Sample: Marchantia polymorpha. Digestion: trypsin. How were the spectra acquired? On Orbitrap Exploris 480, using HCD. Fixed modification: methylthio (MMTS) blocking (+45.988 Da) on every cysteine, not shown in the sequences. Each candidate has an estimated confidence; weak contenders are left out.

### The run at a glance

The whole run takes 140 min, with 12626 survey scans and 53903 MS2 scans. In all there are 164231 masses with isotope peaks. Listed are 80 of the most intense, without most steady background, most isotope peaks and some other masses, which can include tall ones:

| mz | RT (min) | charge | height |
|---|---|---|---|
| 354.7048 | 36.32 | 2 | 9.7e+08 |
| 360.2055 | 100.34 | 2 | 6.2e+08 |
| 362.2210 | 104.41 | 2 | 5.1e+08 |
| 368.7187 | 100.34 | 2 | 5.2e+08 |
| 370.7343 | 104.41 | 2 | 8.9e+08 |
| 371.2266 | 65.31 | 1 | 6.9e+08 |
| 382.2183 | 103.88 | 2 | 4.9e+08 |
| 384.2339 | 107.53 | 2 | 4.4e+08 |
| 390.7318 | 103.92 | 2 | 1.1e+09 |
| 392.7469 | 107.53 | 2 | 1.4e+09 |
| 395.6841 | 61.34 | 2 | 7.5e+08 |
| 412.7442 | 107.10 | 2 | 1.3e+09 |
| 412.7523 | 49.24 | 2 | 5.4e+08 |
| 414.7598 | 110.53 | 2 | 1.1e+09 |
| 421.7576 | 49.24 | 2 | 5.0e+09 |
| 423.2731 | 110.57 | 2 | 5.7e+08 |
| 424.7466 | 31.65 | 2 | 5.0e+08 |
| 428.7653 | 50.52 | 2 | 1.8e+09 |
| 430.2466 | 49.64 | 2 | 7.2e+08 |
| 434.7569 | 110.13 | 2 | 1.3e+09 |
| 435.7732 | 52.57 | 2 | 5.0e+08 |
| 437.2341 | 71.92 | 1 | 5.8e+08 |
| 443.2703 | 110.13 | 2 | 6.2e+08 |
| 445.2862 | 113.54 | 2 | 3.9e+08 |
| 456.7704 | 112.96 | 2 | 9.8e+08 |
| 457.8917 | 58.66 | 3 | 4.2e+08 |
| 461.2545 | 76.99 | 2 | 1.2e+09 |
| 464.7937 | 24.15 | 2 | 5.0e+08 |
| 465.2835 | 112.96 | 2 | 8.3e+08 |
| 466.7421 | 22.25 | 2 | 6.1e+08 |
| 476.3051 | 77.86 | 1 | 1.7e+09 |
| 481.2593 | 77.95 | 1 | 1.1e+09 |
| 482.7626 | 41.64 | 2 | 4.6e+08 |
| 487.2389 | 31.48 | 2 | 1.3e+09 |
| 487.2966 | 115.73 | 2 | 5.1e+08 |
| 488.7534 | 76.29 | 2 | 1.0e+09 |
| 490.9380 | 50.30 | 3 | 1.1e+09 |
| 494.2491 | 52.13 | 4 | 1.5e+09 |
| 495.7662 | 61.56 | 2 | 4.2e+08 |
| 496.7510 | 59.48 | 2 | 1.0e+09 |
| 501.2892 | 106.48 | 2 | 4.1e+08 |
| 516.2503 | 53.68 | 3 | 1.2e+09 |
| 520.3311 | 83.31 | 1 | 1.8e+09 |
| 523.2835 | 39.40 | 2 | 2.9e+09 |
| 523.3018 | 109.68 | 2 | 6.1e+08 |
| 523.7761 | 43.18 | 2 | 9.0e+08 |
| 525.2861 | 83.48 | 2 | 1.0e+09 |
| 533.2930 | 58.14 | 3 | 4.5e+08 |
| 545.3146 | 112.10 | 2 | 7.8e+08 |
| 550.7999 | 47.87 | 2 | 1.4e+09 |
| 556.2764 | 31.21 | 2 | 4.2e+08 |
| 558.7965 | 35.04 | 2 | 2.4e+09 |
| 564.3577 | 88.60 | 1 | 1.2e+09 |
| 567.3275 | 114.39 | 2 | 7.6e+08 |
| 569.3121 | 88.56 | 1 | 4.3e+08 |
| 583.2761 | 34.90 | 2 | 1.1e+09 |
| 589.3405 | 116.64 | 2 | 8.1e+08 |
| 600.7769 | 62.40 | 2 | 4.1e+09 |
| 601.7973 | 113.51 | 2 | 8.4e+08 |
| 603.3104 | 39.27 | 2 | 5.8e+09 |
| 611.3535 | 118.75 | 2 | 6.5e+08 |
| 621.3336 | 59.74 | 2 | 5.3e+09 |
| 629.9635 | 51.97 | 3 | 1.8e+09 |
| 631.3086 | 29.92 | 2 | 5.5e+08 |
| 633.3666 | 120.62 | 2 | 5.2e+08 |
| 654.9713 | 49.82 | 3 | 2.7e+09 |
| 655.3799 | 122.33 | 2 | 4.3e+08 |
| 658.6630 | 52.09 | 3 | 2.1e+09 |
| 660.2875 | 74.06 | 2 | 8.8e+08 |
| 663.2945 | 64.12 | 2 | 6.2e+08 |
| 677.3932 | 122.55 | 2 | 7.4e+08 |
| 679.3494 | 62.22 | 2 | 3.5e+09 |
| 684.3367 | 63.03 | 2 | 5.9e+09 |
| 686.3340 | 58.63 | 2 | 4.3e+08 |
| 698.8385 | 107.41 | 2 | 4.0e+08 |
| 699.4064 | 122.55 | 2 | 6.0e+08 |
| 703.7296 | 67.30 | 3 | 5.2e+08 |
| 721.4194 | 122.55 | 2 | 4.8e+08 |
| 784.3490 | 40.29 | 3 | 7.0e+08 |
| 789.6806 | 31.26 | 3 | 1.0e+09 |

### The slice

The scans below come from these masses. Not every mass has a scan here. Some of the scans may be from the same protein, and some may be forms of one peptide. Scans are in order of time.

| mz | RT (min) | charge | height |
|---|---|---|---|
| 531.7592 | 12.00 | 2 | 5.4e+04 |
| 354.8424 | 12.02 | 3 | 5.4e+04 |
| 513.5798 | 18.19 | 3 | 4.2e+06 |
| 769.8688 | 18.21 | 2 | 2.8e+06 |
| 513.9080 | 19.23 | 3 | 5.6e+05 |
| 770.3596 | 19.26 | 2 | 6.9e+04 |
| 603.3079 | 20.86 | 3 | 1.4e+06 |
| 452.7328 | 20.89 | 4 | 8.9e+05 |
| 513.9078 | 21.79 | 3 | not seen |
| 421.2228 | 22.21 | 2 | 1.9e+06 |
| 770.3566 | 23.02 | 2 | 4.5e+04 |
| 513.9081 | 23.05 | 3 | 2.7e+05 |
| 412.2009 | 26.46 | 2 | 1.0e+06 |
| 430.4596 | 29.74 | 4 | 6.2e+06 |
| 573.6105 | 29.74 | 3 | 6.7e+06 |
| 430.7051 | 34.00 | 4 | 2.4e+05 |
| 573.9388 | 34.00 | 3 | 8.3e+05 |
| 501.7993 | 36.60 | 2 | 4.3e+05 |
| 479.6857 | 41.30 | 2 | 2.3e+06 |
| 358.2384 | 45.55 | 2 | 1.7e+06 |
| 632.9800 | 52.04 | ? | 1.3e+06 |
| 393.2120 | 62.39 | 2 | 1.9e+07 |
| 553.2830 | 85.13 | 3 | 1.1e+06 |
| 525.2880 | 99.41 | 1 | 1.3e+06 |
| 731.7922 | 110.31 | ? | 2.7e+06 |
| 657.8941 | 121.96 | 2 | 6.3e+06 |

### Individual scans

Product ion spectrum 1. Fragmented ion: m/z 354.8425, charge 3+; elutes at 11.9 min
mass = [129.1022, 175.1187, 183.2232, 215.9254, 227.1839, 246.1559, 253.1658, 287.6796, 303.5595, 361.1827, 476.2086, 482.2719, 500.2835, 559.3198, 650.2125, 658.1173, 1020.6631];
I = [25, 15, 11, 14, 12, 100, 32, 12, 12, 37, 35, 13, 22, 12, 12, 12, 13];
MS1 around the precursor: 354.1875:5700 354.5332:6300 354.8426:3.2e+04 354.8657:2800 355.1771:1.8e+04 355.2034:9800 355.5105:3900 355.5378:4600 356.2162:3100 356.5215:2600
Fragment annotation: 246.16 = y2, 361.18 = y3, 476.21 = y4, 253.17 = b2-17, 500.28 = b4, 175.12 = y1, 482.27 = b4-18
Top candidate: LRETSDDAR, probable, 95%
From: Kinesin motor domain-containing protein (AXG93_3242s1210, A0A176WHD9)

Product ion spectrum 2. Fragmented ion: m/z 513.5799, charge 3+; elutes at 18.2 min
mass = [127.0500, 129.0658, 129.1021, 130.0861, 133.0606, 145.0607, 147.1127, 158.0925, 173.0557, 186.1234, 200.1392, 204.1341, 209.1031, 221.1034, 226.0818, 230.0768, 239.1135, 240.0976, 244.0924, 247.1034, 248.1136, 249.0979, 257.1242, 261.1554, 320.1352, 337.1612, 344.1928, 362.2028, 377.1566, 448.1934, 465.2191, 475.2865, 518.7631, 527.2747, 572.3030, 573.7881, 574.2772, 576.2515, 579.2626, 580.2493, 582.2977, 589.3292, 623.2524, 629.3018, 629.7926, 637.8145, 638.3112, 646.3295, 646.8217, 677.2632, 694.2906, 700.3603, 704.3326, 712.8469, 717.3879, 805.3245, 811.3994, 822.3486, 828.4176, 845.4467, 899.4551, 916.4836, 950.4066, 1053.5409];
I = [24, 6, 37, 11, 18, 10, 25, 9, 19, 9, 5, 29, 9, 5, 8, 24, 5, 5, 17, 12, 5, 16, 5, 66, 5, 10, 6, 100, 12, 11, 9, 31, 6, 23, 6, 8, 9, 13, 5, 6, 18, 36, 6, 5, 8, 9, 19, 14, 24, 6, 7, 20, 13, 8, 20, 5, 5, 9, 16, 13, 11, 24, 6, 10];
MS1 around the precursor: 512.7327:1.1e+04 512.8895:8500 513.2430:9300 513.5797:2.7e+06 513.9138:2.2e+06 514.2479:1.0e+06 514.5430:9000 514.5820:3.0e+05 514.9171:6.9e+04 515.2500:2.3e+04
Fragment annotation: 362.20 = y4, 261.16 = y3, 129.10 = y1-18, 589.33 = y6, 475.29 = y5, 204.13 = y2, 147.11 = y1, 230.08 = b3, 646.82 = y12-17(2+), 916.48 = y9, 527.27 = y10(2+), 717.39 = y7, 700.36 = y7-17, 173.06 = int. GD, 582.30 = y11-18(2+), 244.09 = int. DQ, 828.42 = y8-17, 646.33 = y12-18(2+), 704.33 = y13-17(2+), 845.45 = y8, 130.09 = y1-17, 899.46 = y9-17, 145.06 = int. GD-28, 1053.54 = y10, 337.16 = int. QHA, 822.35 = b8, 209.10 = int. HA, 186.12 = y2-18, 465.22 = int. QQHA, 712.85 = y13(2+), 694.29 = b7, 950.41 = b9, 677.26 = b7-17, 518.76 = y10-17(2+), 623.25 = b6, 572.30 = y6-17, 344.19 = y4-18, 805.32 = b8-17, 257.12 = int. QQ
Top candidate: GGDQQHAQQNLTGGK, confident, 99%
From: Kinesin motor domain-containing protein (AXG93_3242s1210, A0A176WHD9)

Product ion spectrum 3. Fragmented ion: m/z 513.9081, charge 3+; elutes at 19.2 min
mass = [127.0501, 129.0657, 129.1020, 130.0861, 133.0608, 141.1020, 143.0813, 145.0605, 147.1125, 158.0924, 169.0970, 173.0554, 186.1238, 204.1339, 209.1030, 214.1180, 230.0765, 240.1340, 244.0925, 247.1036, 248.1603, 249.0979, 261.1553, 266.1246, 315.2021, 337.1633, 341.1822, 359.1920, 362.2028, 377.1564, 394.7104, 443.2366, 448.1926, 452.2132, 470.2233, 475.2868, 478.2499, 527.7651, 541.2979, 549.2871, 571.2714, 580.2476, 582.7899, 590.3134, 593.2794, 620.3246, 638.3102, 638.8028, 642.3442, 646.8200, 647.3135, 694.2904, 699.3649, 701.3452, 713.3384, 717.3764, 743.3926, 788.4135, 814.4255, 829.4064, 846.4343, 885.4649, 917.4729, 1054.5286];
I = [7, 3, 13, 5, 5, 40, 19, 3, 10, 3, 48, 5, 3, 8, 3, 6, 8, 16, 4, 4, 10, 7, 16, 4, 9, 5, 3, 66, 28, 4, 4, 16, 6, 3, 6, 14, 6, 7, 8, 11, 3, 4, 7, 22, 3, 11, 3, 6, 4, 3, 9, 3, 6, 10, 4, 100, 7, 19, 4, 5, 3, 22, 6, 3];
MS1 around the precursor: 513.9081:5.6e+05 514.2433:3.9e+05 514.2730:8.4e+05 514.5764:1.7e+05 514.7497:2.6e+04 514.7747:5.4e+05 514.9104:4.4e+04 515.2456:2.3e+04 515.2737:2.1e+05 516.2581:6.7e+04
Relative to scan 2, the neutral mass is about 0.98 Da heavier. The peaks in common include that scan's b3, b7, y1, y2, y3, y4 and y5. Moved by the same mass, divided by the ion's charge: that scan's y6 to 590.31, y8 to 846.43, y9 to 917.47, y10 to 1054.53, y10(2+) to 527.77.
Fragment annotation: 362.20 = y4, 590.31 = y6, 261.16 = y3, 475.29 = y5, 129.10 = y1-18, 701.35 = y7-17, 147.11 = y1, 647.31 = y12-17(2+), 230.08 = b3, 204.13 = y2, 527.77 = y10(2+), 582.79 = y11-18(2+), 917.47 = y9, 130.09 = y1-17, 829.41 = y8-17, 337.16 = int. QHA, 713.34 = y13(2+), 646.82 = y12-18(2+), 846.43 = y8, 186.12 = y2-18, 1054.53 = y10, 694.29 = b7
Top candidate: GGDQQHAQQN(deam)LTGGK, confident, 99%
From: Kinesin motor domain-containing protein (AXG93_3242s1210, A0A176WHD9)

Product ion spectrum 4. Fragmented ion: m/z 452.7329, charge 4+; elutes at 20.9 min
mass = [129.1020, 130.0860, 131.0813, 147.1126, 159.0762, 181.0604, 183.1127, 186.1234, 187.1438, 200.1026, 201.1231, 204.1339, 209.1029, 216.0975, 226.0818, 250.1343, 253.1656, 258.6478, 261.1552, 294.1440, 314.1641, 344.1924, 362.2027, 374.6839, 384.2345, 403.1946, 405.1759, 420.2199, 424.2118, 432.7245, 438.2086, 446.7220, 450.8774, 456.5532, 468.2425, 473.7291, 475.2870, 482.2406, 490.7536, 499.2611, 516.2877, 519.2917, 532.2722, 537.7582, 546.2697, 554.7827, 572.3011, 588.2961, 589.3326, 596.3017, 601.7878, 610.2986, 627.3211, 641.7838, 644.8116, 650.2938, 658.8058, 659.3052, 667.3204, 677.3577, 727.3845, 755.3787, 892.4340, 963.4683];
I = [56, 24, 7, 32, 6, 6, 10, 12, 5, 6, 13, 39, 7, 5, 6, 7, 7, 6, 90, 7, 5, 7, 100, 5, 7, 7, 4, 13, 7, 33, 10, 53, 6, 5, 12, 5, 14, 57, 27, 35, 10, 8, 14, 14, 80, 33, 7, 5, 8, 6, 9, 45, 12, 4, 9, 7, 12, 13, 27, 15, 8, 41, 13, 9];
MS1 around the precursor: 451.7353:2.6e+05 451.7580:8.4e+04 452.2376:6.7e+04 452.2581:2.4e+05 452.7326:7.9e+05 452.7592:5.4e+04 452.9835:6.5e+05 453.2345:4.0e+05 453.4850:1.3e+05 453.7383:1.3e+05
Against scan 2, the neutral mass is about 269.18 Da heavier. The peaks in common include scan 2's y1, y2, y3, y4, y5 and y6. Moved by the same mass: that scan's b3 to 499.26 (b5 here), b6 to 892.43 (b8 here), b7 to 963.47 (b9 here).
Fragment annotation: 362.20 = y4, 261.16 = y3, 546.27 = b10(2+), 482.24 = b9(2+), 129.10 = y1-18, 446.72 = b8(2+), 610.30 = b11(2+), 755.38 = b7, 204.13 = y2, 499.26 = b5, 147.11 = y1, 667.32 = b12(2+), 130.09 = y1-17, 475.29 = y5, 537.76 = b10-17(2+), 659.31 = b12-17(2+) 13C, 892.43 = b8, 627.32 = b6, 186.12 = y2-18, 658.81 = b12-17(2+), 438.21 = b8-17(2+), 963.47 = b9, 601.79 = b11-17(2+), 589.33 = y6, 727.38 = a7, 250.13 = b5(2+), 253.17 = b2-17, 344.19 = y4-18, 384.23 = b4, 572.30 = y6-17, 131.08 = y3(2+), 209.10 = int. HA, 200.10 = int. AQ, 159.08 = int. TG, 314.16 = b6(2+), 473.73 = b9-17(2+), 216.10 = int. TGG
Top candidate: LRGGDQQHAQQNLTGGK, confident, 99%
From: Kinesin motor domain-containing protein (AXG93_3242s1210, A0A176WHD9)

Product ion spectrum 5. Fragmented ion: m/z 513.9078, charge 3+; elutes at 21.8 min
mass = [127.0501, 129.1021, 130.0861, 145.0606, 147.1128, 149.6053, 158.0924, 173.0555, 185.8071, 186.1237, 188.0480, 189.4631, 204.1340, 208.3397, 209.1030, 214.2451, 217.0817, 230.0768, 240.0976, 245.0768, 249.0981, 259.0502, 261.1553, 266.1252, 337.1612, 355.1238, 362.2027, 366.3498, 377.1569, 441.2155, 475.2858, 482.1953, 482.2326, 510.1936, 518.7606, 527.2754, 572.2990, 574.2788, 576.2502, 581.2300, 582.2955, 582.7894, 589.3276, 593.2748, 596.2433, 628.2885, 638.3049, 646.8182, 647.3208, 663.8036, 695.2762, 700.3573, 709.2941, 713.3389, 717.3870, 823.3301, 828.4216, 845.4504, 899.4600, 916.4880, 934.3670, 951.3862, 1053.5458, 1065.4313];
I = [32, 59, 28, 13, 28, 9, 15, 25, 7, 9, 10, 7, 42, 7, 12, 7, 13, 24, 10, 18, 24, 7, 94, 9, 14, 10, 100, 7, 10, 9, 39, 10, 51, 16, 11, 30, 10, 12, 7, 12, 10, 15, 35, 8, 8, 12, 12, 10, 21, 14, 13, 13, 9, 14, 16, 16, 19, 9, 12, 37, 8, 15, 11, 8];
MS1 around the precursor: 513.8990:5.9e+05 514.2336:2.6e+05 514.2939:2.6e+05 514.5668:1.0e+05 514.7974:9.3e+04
Same precursor as scan 3, but 3 min later. A modification may sit on another residue here, which would move the fragments between the two sites. Shared peaks include that scan's b3, y1, y2, y3, y4, y5 and y13(2+).
Fragment annotation: 362.20 = y4, 261.16 = y3, 129.10 = y1-18, 204.13 = y2, 475.29 = y5, 916.49 = y9, 589.33 = y6, 527.28 = y10(2+), 130.09 = y1-17, 147.11 = y1, 173.06 = int. GD, 230.08 = b3, 828.42 = y8-17, 245.08 = int. DQ(deam), 717.39 = y7, 823.33 = b8, 510.19 = int. DQ(deam)QH, 582.79 = y11-17(2+), 951.39 = b9, 337.16 = int. QHA, 713.34 = y13(2+), 700.36 = y7-17, 145.06 = int. GD-28, 695.28 = b7, 217.08 = int. DQ(deam)-28, 899.46 = y9-17, 209.10 = int. HA, 1053.55 = y10, 518.76 = y10-17(2+), 572.30 = y6-17, 646.82 = y12-18(2+), 582.30 = y11-18(2+), 266.13 = int. QH, 845.45 = y8, 186.12 = y2-18, 1065.43 = b10, 934.37 = b9-17
Top candidate: GGDQ(deam)QHAQQNLTGGK, possible, 55% / GGDQQ(deam)HAQQNLTGGK, possible, 40%
From: Kinesin motor domain-containing protein (AXG93_3242s1210, A0A176WHD9)

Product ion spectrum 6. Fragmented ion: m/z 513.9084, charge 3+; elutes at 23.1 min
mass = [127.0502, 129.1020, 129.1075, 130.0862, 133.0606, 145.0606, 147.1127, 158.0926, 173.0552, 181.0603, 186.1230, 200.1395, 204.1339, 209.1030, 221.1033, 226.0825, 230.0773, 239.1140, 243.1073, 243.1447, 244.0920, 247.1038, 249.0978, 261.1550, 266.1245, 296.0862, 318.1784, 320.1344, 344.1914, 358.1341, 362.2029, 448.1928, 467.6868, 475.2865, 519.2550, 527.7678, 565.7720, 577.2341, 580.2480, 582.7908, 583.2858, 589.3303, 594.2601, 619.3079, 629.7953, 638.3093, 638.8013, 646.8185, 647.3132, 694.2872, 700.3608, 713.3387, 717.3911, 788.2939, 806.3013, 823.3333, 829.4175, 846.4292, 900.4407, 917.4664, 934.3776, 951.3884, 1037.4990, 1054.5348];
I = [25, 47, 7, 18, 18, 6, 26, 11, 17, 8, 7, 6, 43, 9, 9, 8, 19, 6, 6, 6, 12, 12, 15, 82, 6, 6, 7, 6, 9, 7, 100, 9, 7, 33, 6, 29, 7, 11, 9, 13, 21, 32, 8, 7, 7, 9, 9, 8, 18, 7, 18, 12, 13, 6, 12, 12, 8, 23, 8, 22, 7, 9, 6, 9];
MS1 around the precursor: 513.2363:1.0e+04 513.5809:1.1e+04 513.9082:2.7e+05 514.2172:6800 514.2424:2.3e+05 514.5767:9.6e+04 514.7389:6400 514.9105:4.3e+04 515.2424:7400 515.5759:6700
Same precursor as scan 3, but 4 min later. A modification may sit on another residue here, which would move the fragments between the two sites. The peaks in common include that scan's y3, y4, y5, y8, y9, y10, y10(2+) and y13(2+).
Fragment annotation: 362.20 = y4, 261.16 = y3, 129.10 = y1-18, 204.13 = y2, 475.29 = y5, 589.33 = y6, 527.77 = y10(2+), 147.11 = y1, 846.43 = y8, 917.47 = y9, 583.29 = y11-17(2+), 230.08 = b3, 647.31 = y12-17(2+), 700.36 = y7-17, 130.09 = y1-17, 173.06 = int. GD, 582.79 = y11-18(2+), 717.39 = y7, 244.09 = int. DQ, 713.34 = y13(2+), 823.33 = b8, 806.30 = b8-17, 1054.53 = y10, 951.39 = b9, 209.10 = int. HA, 344.19 = y4-18, 646.82 = y12-18(2+), 900.44 = y9-17, 694.29 = b7, 467.69 = b9-17(2+), 358.13 = b4, 186.12 = y2-18, 243.11 = int. QN, 519.26 = y10-17(2+), 145.06 = int. GD-28, 1037.50 = y10-17, 243.14 = y3-18, 266.12 = int. QH
Top candidate: GGDQQHAQ(deam)QNLTGGK, confident, 99%
From: Kinesin motor domain-containing protein (AXG93_3242s1210, A0A176WHD9)

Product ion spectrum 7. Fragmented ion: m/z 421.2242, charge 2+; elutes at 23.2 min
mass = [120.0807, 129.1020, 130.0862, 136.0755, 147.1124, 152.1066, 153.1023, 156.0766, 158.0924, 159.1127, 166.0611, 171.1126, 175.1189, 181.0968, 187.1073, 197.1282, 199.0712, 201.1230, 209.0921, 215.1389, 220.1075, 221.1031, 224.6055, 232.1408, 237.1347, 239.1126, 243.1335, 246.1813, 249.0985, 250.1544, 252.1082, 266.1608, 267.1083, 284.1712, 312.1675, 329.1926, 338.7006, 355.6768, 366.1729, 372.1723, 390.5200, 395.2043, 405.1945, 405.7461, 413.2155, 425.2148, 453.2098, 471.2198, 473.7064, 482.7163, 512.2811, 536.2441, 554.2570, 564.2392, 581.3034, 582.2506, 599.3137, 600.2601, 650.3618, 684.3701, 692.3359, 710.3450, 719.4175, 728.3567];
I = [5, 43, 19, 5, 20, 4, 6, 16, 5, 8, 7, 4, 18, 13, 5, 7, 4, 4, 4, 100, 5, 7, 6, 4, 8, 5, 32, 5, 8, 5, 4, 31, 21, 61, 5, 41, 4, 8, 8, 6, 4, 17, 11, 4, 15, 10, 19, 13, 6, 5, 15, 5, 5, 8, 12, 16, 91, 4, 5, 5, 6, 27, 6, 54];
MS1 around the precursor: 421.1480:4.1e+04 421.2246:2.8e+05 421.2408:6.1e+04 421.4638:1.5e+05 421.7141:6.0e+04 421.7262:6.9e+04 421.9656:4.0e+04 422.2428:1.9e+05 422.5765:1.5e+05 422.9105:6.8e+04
Fragment annotation: 215.14 = a2, 599.31 = y5, 284.17 = y2, 728.36 = y6, 129.10 = y1-18, 243.13 = b2, 266.16 = y2-18, 710.35 = y6-18, 267.11 = int. EH, 147.11 = y1, 453.21 = int. SVEH, 130.09 = y1-17, 395.20 = y3-18, 413.22 = y3, 512.28 = y4, 581.30 = y5-18, 249.10 = int. EH-18, 159.11 = int. SV-28, 355.68 = y6-18(2+), 187.11 = int. SV, 239.11 = int. EH-28
Top candidate: LESVEHK, confident, 99%
From: Kinesin motor domain-containing protein (AXG93_3242s1210, A0A176WHD9)

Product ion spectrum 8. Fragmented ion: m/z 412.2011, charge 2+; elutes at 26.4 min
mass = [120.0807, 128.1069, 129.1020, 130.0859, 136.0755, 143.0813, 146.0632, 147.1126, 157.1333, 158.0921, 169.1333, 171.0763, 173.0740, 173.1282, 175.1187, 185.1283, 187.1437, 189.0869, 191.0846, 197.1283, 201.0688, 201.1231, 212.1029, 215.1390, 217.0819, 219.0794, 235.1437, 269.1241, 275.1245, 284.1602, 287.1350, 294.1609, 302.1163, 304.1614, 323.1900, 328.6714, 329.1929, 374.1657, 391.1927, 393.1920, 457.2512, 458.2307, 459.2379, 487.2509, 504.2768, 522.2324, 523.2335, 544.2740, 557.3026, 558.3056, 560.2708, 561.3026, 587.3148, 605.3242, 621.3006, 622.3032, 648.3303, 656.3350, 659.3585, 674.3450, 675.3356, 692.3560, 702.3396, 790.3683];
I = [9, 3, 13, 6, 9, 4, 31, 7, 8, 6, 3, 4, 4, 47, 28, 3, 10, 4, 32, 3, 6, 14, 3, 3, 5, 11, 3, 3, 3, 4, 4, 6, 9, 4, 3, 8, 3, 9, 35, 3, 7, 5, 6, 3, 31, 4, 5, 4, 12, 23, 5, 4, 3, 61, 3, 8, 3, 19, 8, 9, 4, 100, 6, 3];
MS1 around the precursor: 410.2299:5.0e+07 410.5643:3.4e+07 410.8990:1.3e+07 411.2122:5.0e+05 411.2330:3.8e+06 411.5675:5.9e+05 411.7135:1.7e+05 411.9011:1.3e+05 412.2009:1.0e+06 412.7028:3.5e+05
Fragment annotation: 692.36 = y6, 605.32 = y5, 173.13 = int. LS-28, 391.19 = y3, 191.08 = a2, 504.28 = y4, 175.12 = y1, 201.12 = int. LS, 219.08 = b2, 187.14 = int. TL-28, 302.12 = b3-18, 674.35 = y6-18, 374.17 = y3-17, 201.07 = b2-18, 158.09 = y1-17, 294.16 = y5-18(2+), 217.08 = int. SE, 675.34 = y6-17, 287.14 = y2-17, 171.08 = int. ST-18, 304.16 = y2, 189.09 = int. ST, 197.13 = int. TL-18, 487.25 = y4-17, 215.14 = int. TL, 587.31 = y5-18
Top candidate: MSTLSER, confident, 99%
From: Kinesin motor domain-containing protein (AXG93_3242s1210, A0A176WHD9)

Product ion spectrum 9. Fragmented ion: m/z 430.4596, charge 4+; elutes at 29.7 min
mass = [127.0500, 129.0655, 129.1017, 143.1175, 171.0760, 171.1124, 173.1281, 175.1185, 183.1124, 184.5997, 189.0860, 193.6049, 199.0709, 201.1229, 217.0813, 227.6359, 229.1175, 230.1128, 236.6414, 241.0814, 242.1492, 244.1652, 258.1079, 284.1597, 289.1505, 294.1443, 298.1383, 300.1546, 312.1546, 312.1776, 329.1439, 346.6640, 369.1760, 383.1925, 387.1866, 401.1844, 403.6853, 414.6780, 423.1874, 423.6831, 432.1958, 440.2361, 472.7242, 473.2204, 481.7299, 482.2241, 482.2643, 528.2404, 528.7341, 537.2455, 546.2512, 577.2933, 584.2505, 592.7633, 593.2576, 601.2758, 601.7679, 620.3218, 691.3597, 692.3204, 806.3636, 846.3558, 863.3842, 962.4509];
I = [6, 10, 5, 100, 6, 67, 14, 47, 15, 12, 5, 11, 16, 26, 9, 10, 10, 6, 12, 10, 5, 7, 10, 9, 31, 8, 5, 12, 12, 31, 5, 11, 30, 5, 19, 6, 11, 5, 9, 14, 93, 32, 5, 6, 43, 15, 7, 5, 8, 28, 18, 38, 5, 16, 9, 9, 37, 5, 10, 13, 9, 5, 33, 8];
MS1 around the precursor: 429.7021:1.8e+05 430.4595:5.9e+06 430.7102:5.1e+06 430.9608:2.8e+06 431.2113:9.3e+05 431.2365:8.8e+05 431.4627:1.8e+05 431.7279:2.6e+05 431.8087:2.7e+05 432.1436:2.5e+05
Fragment annotation: 143.12 = a2, 432.20 = y7(2+), 171.11 = b2, 175.12 = y1, 481.73 = y8(2+), 577.29 = y4, 601.77 = y10-17(2+), 863.38 = y7, 440.24 = y3, 312.18 = y2, 289.15 = y4(2+), 369.18 = b4-18, 537.25 = y9-18(2+), 201.12 = int. SI, 387.19 = b4, 546.25 = y9(2+), 199.07 = int. ES-18, 183.11 = int. SI-18, 173.13 = int. SI-28, 423.68 = y7-17(2+), 692.32 = y5, 300.15 = b3, 346.66 = y5(2+), 403.69 = y6(2+), 258.11 = int. QE, 229.12 = int. VE, 423.19 = y7-18(2+), 217.08 = int. ES, 601.28 = y10-18(2+), 806.36 = y6, 962.45 = y8, 482.26 = b5-18, 473.22 = y8-17(2+), 230.11 = int. QE-28, 242.15 = int. IQ, 472.72 = y8-18(2+), 189.09 = int. ES-28, 846.36 = y7-17
Top candidate: AVESIQEVGNDHQHR, confident, 99%
From: Kinesin motor domain-containing protein (AXG93_3242s1210, A0A176WHD9)

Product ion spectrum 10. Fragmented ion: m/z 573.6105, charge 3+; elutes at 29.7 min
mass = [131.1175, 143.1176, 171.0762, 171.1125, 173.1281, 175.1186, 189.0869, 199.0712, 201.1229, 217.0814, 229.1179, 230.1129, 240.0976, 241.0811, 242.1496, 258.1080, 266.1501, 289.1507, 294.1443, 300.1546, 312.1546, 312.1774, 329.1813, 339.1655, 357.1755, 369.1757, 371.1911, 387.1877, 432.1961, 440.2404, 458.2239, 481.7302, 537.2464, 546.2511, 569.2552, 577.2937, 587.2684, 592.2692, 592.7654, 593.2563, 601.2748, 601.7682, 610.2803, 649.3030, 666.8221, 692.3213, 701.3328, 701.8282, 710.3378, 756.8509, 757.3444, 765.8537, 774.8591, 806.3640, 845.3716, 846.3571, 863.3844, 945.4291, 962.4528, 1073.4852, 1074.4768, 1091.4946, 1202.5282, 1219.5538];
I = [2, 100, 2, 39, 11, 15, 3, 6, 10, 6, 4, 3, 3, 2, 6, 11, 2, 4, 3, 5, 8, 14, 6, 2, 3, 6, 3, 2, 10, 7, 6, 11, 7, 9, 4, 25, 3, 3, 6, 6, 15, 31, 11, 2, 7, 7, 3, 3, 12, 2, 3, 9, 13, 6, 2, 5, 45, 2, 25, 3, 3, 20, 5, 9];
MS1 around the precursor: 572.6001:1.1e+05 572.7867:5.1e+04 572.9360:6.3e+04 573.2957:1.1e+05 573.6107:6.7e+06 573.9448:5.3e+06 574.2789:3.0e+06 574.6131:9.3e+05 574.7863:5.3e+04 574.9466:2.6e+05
Same neutral mass as scan 9, in a different charge state and at about the same time. The peaks in common include scan 9's y4(2+), y5, y6, y7, y7(2+), y8, y8(2+) and y9(2+).
Fragment annotation: 143.12 = a2, 863.38 = y7, 171.11 = b2, 601.77 = y10-17(2+), 962.45 = y8, 577.29 = y4, 1091.49 = y9, 175.12 = y1, 601.27 = y10-18(2+), 312.18 = y2, 774.86 = y13(2+), 710.34 = y12(2+), 481.73 = y8(2+), 610.28 = y10(2+), 173.13 = int. SI-28, 258.11 = int. QE, 432.20 = y7(2+), 201.12 = int. SI, 1219.55 = y10, 546.25 = y9(2+), 765.85 = y13-18(2+), 692.32 = y5, 440.24 = y3, 537.25 = y9-18(2+), 666.82 = y11(2+), 242.15 = int. IQ, 199.07 = int. ES-18, 217.08 = int. ES, 329.18 = int. SIQ, 369.18 = b4-18, 806.36 = y6, 458.22 = int. ESIQ, 1202.53 = y10-17, 846.36 = y7-17, 300.15 = b3, 229.12 = int. VE, 289.15 = y4(2+), 701.83 = y12-17(2+), 230.11 = int. QE-28, 1074.48 = y9-17, 357.18 = int. QEV, 371.19 = int. IQE, 240.10 = int. QE-18, 189.09 = int. ES-28, 1073.49 = y9-18, 701.33 = y12-18(2+), 387.19 = b4, 339.17 = int. QEV-18, 945.43 = y8-17, 845.37 = y7-18
Top candidate: AVESIQEVGNDHQHR, confident, 99%
From: Kinesin motor domain-containing protein (AXG93_3242s1210, A0A176WHD9)

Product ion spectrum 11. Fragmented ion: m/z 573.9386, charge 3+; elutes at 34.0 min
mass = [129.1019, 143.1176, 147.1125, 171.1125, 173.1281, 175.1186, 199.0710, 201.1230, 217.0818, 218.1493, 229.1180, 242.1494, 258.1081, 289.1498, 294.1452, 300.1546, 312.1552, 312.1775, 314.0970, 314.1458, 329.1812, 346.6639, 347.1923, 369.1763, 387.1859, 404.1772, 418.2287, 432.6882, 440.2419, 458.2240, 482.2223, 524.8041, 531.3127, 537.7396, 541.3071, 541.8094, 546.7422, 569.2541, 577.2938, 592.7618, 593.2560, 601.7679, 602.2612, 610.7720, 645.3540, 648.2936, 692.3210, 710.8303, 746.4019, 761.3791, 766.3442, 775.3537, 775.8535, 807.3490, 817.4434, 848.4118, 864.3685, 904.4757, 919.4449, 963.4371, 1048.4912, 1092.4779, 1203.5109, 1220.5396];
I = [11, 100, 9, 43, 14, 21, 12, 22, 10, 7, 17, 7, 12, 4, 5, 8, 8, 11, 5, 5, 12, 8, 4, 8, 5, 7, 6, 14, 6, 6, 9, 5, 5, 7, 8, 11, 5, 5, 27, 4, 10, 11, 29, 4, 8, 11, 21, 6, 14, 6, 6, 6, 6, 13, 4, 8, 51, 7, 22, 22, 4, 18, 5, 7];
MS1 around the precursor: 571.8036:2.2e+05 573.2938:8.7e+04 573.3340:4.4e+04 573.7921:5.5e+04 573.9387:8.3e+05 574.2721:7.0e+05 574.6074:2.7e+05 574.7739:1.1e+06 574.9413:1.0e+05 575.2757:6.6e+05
Compared with scan 10, the neutral mass is about 0.98 Da heavier. The peaks in common include scan 10's b2, b3, b4, y1, y2, y4, y4(2+) and y5. Shifted by that mass, divided by the ion's charge: scan 10's y6 to 807.35, y7 to 864.37, y7(2+) to 432.69, y8 to 963.44, y8(2+) to 482.22.
Fragment annotation: 143.12 = a2, 864.37 = y7, 171.11 = b2, 602.26 = y10-17(2+), 577.29 = y4, 201.12 = int. SI, 963.44 = y8, 692.32 = y5, 175.12 = y1, 1092.48 = y9, 229.12 = int. VE, 432.69 = y7(2+), 173.13 = int. SI-28, 807.35 = y6, 258.11 = int. QE, 199.07 = int. ES-18, 329.18 = int. SIQ, 601.77 = y10-18(2+), 312.18 = y2, 217.08 = int. ES, 482.22 = y8(2+), 369.18 = b4-18, 300.15 = b3, 346.66 = y5(2+), 1220.54 = y10, 537.74 = y9-18(2+), 404.18 = y6(2+), 242.15 = int. IQ, 458.22 = int. ESIQ, 710.83 = y12(2+), 766.34 = y13-18(2+), 775.85 = y13(2+) 13C, 775.35 = y13(2+), 387.19 = b4, 546.74 = y9(2+), 1203.51 = y10-17, 289.15 = y4(2+), 610.77 = y10(2+)
Top candidate: AVESIQEVGN(deam)DHQHR, confident, 99%
From: Kinesin motor domain-containing protein (AXG93_3242s1210, A0A176WHD9)

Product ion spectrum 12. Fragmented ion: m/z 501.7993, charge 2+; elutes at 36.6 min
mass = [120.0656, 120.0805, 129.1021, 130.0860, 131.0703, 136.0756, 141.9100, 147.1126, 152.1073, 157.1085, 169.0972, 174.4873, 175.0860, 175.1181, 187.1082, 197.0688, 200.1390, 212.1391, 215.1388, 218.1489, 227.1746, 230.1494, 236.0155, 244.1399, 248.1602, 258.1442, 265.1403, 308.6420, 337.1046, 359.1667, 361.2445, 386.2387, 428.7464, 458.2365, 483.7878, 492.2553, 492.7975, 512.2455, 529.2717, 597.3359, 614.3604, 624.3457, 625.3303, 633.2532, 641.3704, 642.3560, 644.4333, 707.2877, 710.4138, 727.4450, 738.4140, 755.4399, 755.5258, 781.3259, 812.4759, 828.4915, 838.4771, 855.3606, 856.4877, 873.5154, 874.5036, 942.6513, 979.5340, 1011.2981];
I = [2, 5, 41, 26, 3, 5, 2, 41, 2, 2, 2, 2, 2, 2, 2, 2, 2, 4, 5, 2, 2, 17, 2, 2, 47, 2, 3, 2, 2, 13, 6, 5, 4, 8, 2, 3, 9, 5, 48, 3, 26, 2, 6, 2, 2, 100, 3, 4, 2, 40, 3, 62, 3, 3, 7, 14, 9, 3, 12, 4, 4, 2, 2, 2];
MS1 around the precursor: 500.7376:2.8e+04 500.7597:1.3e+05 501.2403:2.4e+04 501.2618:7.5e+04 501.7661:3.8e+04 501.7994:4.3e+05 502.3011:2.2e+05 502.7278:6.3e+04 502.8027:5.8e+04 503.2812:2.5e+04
Fragment annotation: 642.36 = b6, 755.44 = b7, 529.27 = b5, 248.16 = y2, 129.10 = y1-18, 147.11 = y1, 727.45 = a7, 614.36 = a6, 130.09 = y1-17, 230.15 = y2-18, 828.49 = a8, 359.17 = b3, 856.49 = b8, 838.48 = b8-18, 492.80 = precursor-18(2+), 458.24 = b4, 361.24 = y3, 625.33 = b6-17, 512.25 = b5-17, 215.14 = int. LT, 428.75 = b8(2+), 265.14 = b5(2+), 644.43 = y6, 738.41 = b7-17, 244.14 = b2, 624.35 = b6-18, 227.17 = int. LL
Top candidate: RSDVALLTK, confident, 99%
From: Kinesin motor domain-containing protein (AXG93_3242s1210, A0A176WHD9)

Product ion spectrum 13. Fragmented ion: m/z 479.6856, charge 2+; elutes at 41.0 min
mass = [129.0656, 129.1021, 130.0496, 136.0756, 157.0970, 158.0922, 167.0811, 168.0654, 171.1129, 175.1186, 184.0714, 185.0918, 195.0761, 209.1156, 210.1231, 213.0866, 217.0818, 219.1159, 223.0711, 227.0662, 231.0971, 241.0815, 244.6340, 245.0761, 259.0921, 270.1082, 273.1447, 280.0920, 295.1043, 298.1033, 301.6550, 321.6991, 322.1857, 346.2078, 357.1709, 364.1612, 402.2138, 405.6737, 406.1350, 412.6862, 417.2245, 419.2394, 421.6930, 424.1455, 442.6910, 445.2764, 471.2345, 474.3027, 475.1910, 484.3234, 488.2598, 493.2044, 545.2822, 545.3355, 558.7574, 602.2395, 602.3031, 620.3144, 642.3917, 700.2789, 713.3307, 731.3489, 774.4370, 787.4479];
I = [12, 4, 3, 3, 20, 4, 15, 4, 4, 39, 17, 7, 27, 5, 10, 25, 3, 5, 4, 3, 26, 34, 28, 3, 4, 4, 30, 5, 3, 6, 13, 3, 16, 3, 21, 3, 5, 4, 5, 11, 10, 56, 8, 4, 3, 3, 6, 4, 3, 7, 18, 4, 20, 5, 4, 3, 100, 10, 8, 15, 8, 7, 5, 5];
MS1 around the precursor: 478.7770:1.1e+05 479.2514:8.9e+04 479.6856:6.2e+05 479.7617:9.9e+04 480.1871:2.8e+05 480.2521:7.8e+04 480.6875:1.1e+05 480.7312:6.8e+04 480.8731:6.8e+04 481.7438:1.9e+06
Fragment annotation: 602.30 = y6-98, 419.24 = y3, 175.12 = y1, 241.08 = b2-18, 273.14 = y5-98(2+), 244.63 = y4-98(2+), 231.10 = a2, 545.28 = y5-98, 488.26 = y4-98, 322.19 = y2, 700.28 = y6, 301.66 = y6-98(2+), 731.35 = y7-98, 298.10 = b3-18, 402.21 = y3-17, 259.09 = b2, 158.09 = y1-17
Top candidate: EEGGS(ph)PFR, confident, 99%
From: Kinesin motor domain-containing protein (AXG93_3242s1210, A0A176WHD9)

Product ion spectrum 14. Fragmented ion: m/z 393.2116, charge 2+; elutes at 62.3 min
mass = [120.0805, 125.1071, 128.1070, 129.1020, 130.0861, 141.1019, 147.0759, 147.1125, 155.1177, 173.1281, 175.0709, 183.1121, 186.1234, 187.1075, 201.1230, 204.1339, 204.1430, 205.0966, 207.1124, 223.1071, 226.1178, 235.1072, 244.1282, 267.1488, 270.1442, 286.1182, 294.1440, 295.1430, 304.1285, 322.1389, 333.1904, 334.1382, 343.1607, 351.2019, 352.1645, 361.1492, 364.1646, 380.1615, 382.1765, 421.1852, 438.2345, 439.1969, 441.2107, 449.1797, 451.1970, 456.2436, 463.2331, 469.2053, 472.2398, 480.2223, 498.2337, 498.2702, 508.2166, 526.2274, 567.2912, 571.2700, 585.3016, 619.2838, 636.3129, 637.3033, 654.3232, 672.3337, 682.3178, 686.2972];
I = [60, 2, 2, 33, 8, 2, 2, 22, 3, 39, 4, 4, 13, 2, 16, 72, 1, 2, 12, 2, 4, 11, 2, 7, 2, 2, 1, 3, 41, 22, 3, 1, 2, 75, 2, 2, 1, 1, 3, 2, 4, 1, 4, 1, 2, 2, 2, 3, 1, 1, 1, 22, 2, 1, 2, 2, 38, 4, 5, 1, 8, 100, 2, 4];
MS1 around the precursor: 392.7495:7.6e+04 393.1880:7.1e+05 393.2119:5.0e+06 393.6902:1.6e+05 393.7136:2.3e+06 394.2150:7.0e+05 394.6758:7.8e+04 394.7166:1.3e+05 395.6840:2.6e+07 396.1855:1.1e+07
Fragment annotation: 672.33 = y6, 351.20 = y3, 204.13 = y2, 120.08 = F immonium, 304.13 = int. SSF-18, 173.13 = a2, 585.30 = y5, 129.10 = y1-18, 498.27 = y4, 322.14 = int. SSF, 147.11 = y1, 201.12 = b2, 186.12 = y2-18, 207.11 = int. SF-28, 235.11 = int. SF, 130.09 = y1-17, 654.32 = y6-18, 267.15 = int. FF-28, 183.11 = b2-18, 175.07 = int. SS, 295.14 = int. FF, 333.19 = y3-18, 469.21 = int. SSFF, 382.18 = int. SFF, 567.29 = y5-18, 352.16 = int. FFG, 147.08 = int. SS-28, 205.10 = int. FG, 270.14 = b3-18, 187.11 = y2-17, 364.16 = int. SFF-18, 439.20 = int. SFFG
Top candidate: ISSFFGK, likely, 80% / LSSFFGK, unlikely, 15%
From: Kinesin motor domain-containing protein (AXG93_3242s1210, A0A176WHD9)

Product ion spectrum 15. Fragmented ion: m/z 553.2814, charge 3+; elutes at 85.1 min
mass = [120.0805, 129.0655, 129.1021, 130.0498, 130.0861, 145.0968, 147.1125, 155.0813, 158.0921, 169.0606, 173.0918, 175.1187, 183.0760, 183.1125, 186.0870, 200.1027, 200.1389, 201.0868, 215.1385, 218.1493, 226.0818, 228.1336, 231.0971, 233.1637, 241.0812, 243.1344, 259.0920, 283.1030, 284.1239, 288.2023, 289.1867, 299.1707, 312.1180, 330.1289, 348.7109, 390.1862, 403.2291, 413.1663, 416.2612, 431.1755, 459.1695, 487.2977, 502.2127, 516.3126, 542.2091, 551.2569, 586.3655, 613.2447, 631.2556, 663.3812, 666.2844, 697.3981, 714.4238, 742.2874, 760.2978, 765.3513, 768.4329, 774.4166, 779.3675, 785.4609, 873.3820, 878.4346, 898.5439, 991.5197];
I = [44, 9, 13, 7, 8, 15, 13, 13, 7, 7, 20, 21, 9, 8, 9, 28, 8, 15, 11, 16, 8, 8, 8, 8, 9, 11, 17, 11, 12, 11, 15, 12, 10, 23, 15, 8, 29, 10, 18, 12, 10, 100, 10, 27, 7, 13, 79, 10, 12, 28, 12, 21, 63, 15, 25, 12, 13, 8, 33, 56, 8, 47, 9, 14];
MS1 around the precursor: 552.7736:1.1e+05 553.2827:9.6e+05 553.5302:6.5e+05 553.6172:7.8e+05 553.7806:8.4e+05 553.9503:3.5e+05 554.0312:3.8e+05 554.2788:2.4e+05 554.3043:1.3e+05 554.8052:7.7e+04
Fragment annotation: 487.30 = y4, 586.37 = y5, 714.42 = y6, 785.46 = y7, 200.10 = int. AQ, 760.30 = b7, 330.13 = int. EEA, 697.40 = y6-17, 175.12 = y1, 173.09 = b2, 416.26 = y3, 259.09 = int. EE, 145.10 = a2, 742.29 = b7-18, 201.09 = int. EA, 155.08 = b2-18, 768.43 = y7-17, 431.18 = b4, 299.17 = int. AQV, 284.12 = b3-18, 631.26 = b6, 243.13 = int. EI, 288.20 = y2, 215.14 = int. EI-28, 459.17 = int. EEAE, 312.12 = int. EEA-18, 502.21 = b5, 413.17 = b4-18, 613.24 = b6-18, 241.08 = int. EE-18, 898.54 = y8, 183.08 = int. EA-18, 231.10 = int. TE, 228.13 = int. QV, 200.14 = int. QV-28, 873.38 = b8, 158.09 = y1-17
Top candidate: ATEEAEEIAQVAQLR, confident, 99%
From: Kinesin motor domain-containing protein (AXG93_3242s1210, A0A176WHD9)

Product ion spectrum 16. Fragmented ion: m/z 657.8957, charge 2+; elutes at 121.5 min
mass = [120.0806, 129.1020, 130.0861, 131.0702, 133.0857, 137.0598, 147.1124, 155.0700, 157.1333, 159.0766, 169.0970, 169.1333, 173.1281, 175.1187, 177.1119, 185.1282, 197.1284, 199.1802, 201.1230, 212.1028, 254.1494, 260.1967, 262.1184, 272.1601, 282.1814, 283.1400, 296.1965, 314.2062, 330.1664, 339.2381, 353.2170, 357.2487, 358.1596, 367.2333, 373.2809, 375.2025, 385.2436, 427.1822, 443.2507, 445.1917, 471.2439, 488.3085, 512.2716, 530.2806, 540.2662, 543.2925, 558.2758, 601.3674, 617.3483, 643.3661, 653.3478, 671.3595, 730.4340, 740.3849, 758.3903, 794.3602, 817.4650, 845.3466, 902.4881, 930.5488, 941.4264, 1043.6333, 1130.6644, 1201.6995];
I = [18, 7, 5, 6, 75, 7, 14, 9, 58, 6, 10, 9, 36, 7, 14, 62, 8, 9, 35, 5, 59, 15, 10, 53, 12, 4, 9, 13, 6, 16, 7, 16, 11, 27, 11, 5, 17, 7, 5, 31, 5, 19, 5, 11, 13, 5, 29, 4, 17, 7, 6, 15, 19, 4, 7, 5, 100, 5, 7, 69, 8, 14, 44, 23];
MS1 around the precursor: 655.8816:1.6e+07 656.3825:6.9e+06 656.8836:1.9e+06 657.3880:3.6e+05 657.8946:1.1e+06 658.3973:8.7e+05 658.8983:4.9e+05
Fragment annotation: 817.47 = y7, 930.55 = y8, 185.13 = b2, 254.15 = b3-18, 157.13 = a2, 272.16 = b3, 1130.66 = y10, 173.13 = int. SL-28, 201.12 = int. SL, 445.19 = int. SLED, 367.23 = b4-18, 1201.70 = y11, 730.43 = y6, 488.31 = y4, 617.35 = y5, 385.24 = b4, 357.25 = a4, 260.20 = y2, 147.11 = y1, 1043.63 = y9, 314.21 = int. SLI, 373.28 = y3, 358.16 = int. LED, 296.20 = int. SLI-18, 129.10 = y1-18, 159.08 = int. AS, 330.17 = int. SLE, 471.24 = int. LEDI, 443.25 = int. ISLE, 130.09 = y1-17
Top candidate: IASLISLEDILK, confident, 99%
From: Kinesin motor domain-containing protein (AXG93_3242s1210, A0A176WHD9)

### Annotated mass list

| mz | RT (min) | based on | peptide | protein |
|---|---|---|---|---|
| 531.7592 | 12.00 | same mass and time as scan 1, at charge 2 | LRETSDDAR | Kinesin motor domain-containing protein (A0A176WHD9) |
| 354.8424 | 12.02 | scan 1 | LRETSDDAR | Kinesin motor domain-containing protein (A0A176WHD9) |
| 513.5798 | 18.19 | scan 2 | GGDQQHAQQNLTGGK | Kinesin motor domain-containing protein (A0A176WHD9) |
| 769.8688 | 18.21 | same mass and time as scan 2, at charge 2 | GGDQQHAQQNLTGGK | Kinesin motor domain-containing protein (A0A176WHD9) |
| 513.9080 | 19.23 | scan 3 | GGDQQHAQQN(deam)LTGGK | Kinesin motor domain-containing protein (A0A176WHD9) |
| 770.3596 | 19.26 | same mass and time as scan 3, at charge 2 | GGDQQHAQQN(deam)LTGGK | Kinesin motor domain-containing protein (A0A176WHD9) |
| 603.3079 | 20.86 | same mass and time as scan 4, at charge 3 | LRGGDQQHAQQNLTGGK | Kinesin motor domain-containing protein (A0A176WHD9) |
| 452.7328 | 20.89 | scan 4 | LRGGDQQHAQQNLTGGK | Kinesin motor domain-containing protein (A0A176WHD9) |
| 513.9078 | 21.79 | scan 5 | GGDQ(deam)QHAQQNLTGGK (site uncertain) | Kinesin motor domain-containing protein (A0A176WHD9) |
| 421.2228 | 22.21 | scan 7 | LESVEHK | Kinesin motor domain-containing protein (A0A176WHD9) |
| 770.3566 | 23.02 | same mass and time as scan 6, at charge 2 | GGDQQHAQ(deam)QNLTGGK | Kinesin motor domain-containing protein (A0A176WHD9) |
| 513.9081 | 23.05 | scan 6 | GGDQQHAQ(deam)QNLTGGK | Kinesin motor domain-containing protein (A0A176WHD9) |
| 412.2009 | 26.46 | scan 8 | MSTLSER | Kinesin motor domain-containing protein (A0A176WHD9) |
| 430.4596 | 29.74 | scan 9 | AVESIQEVGNDHQHR | Kinesin motor domain-containing protein (A0A176WHD9) |
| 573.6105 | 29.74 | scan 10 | AVESIQEVGNDHQHR | Kinesin motor domain-containing protein (A0A176WHD9) |
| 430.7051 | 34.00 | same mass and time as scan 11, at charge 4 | AVESIQEVGN(deam)DHQHR | Kinesin motor domain-containing protein (A0A176WHD9) |
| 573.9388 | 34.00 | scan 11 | AVESIQEVGN(deam)DHQHR | Kinesin motor domain-containing protein (A0A176WHD9) |
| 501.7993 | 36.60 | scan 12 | RSDVALLTK | Kinesin motor domain-containing protein (A0A176WHD9) |
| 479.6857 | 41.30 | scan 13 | EEGGS(ph)PFR | Kinesin motor domain-containing protein (A0A176WHD9) |
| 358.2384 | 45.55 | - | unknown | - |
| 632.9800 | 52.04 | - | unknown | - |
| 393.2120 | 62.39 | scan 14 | ISSFFGK (I or L uncertain) | Kinesin motor domain-containing protein (A0A176WHD9) |
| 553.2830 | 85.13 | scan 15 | ATEEAEEIAQVAQLR | Kinesin motor domain-containing protein (A0A176WHD9) |
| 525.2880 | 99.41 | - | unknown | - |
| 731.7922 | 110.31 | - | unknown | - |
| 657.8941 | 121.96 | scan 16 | IASLISLEDILK | Kinesin motor domain-containing protein (A0A176WHD9) |

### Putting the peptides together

- Scans 1, 2, 3, 4, 5, 6, 7, 8, 9, 10, 11, 12, 13, 14, 15 and 16: 11 peptides of Kinesin motor domain-containing protein (AXG93_3242s1210, A0A176WHD9). These scans cover residues 826-858, 959-973, 976-982, 991-1007, 1018-1029, 1055-1061 and 1083-1097 of its 1271 residues.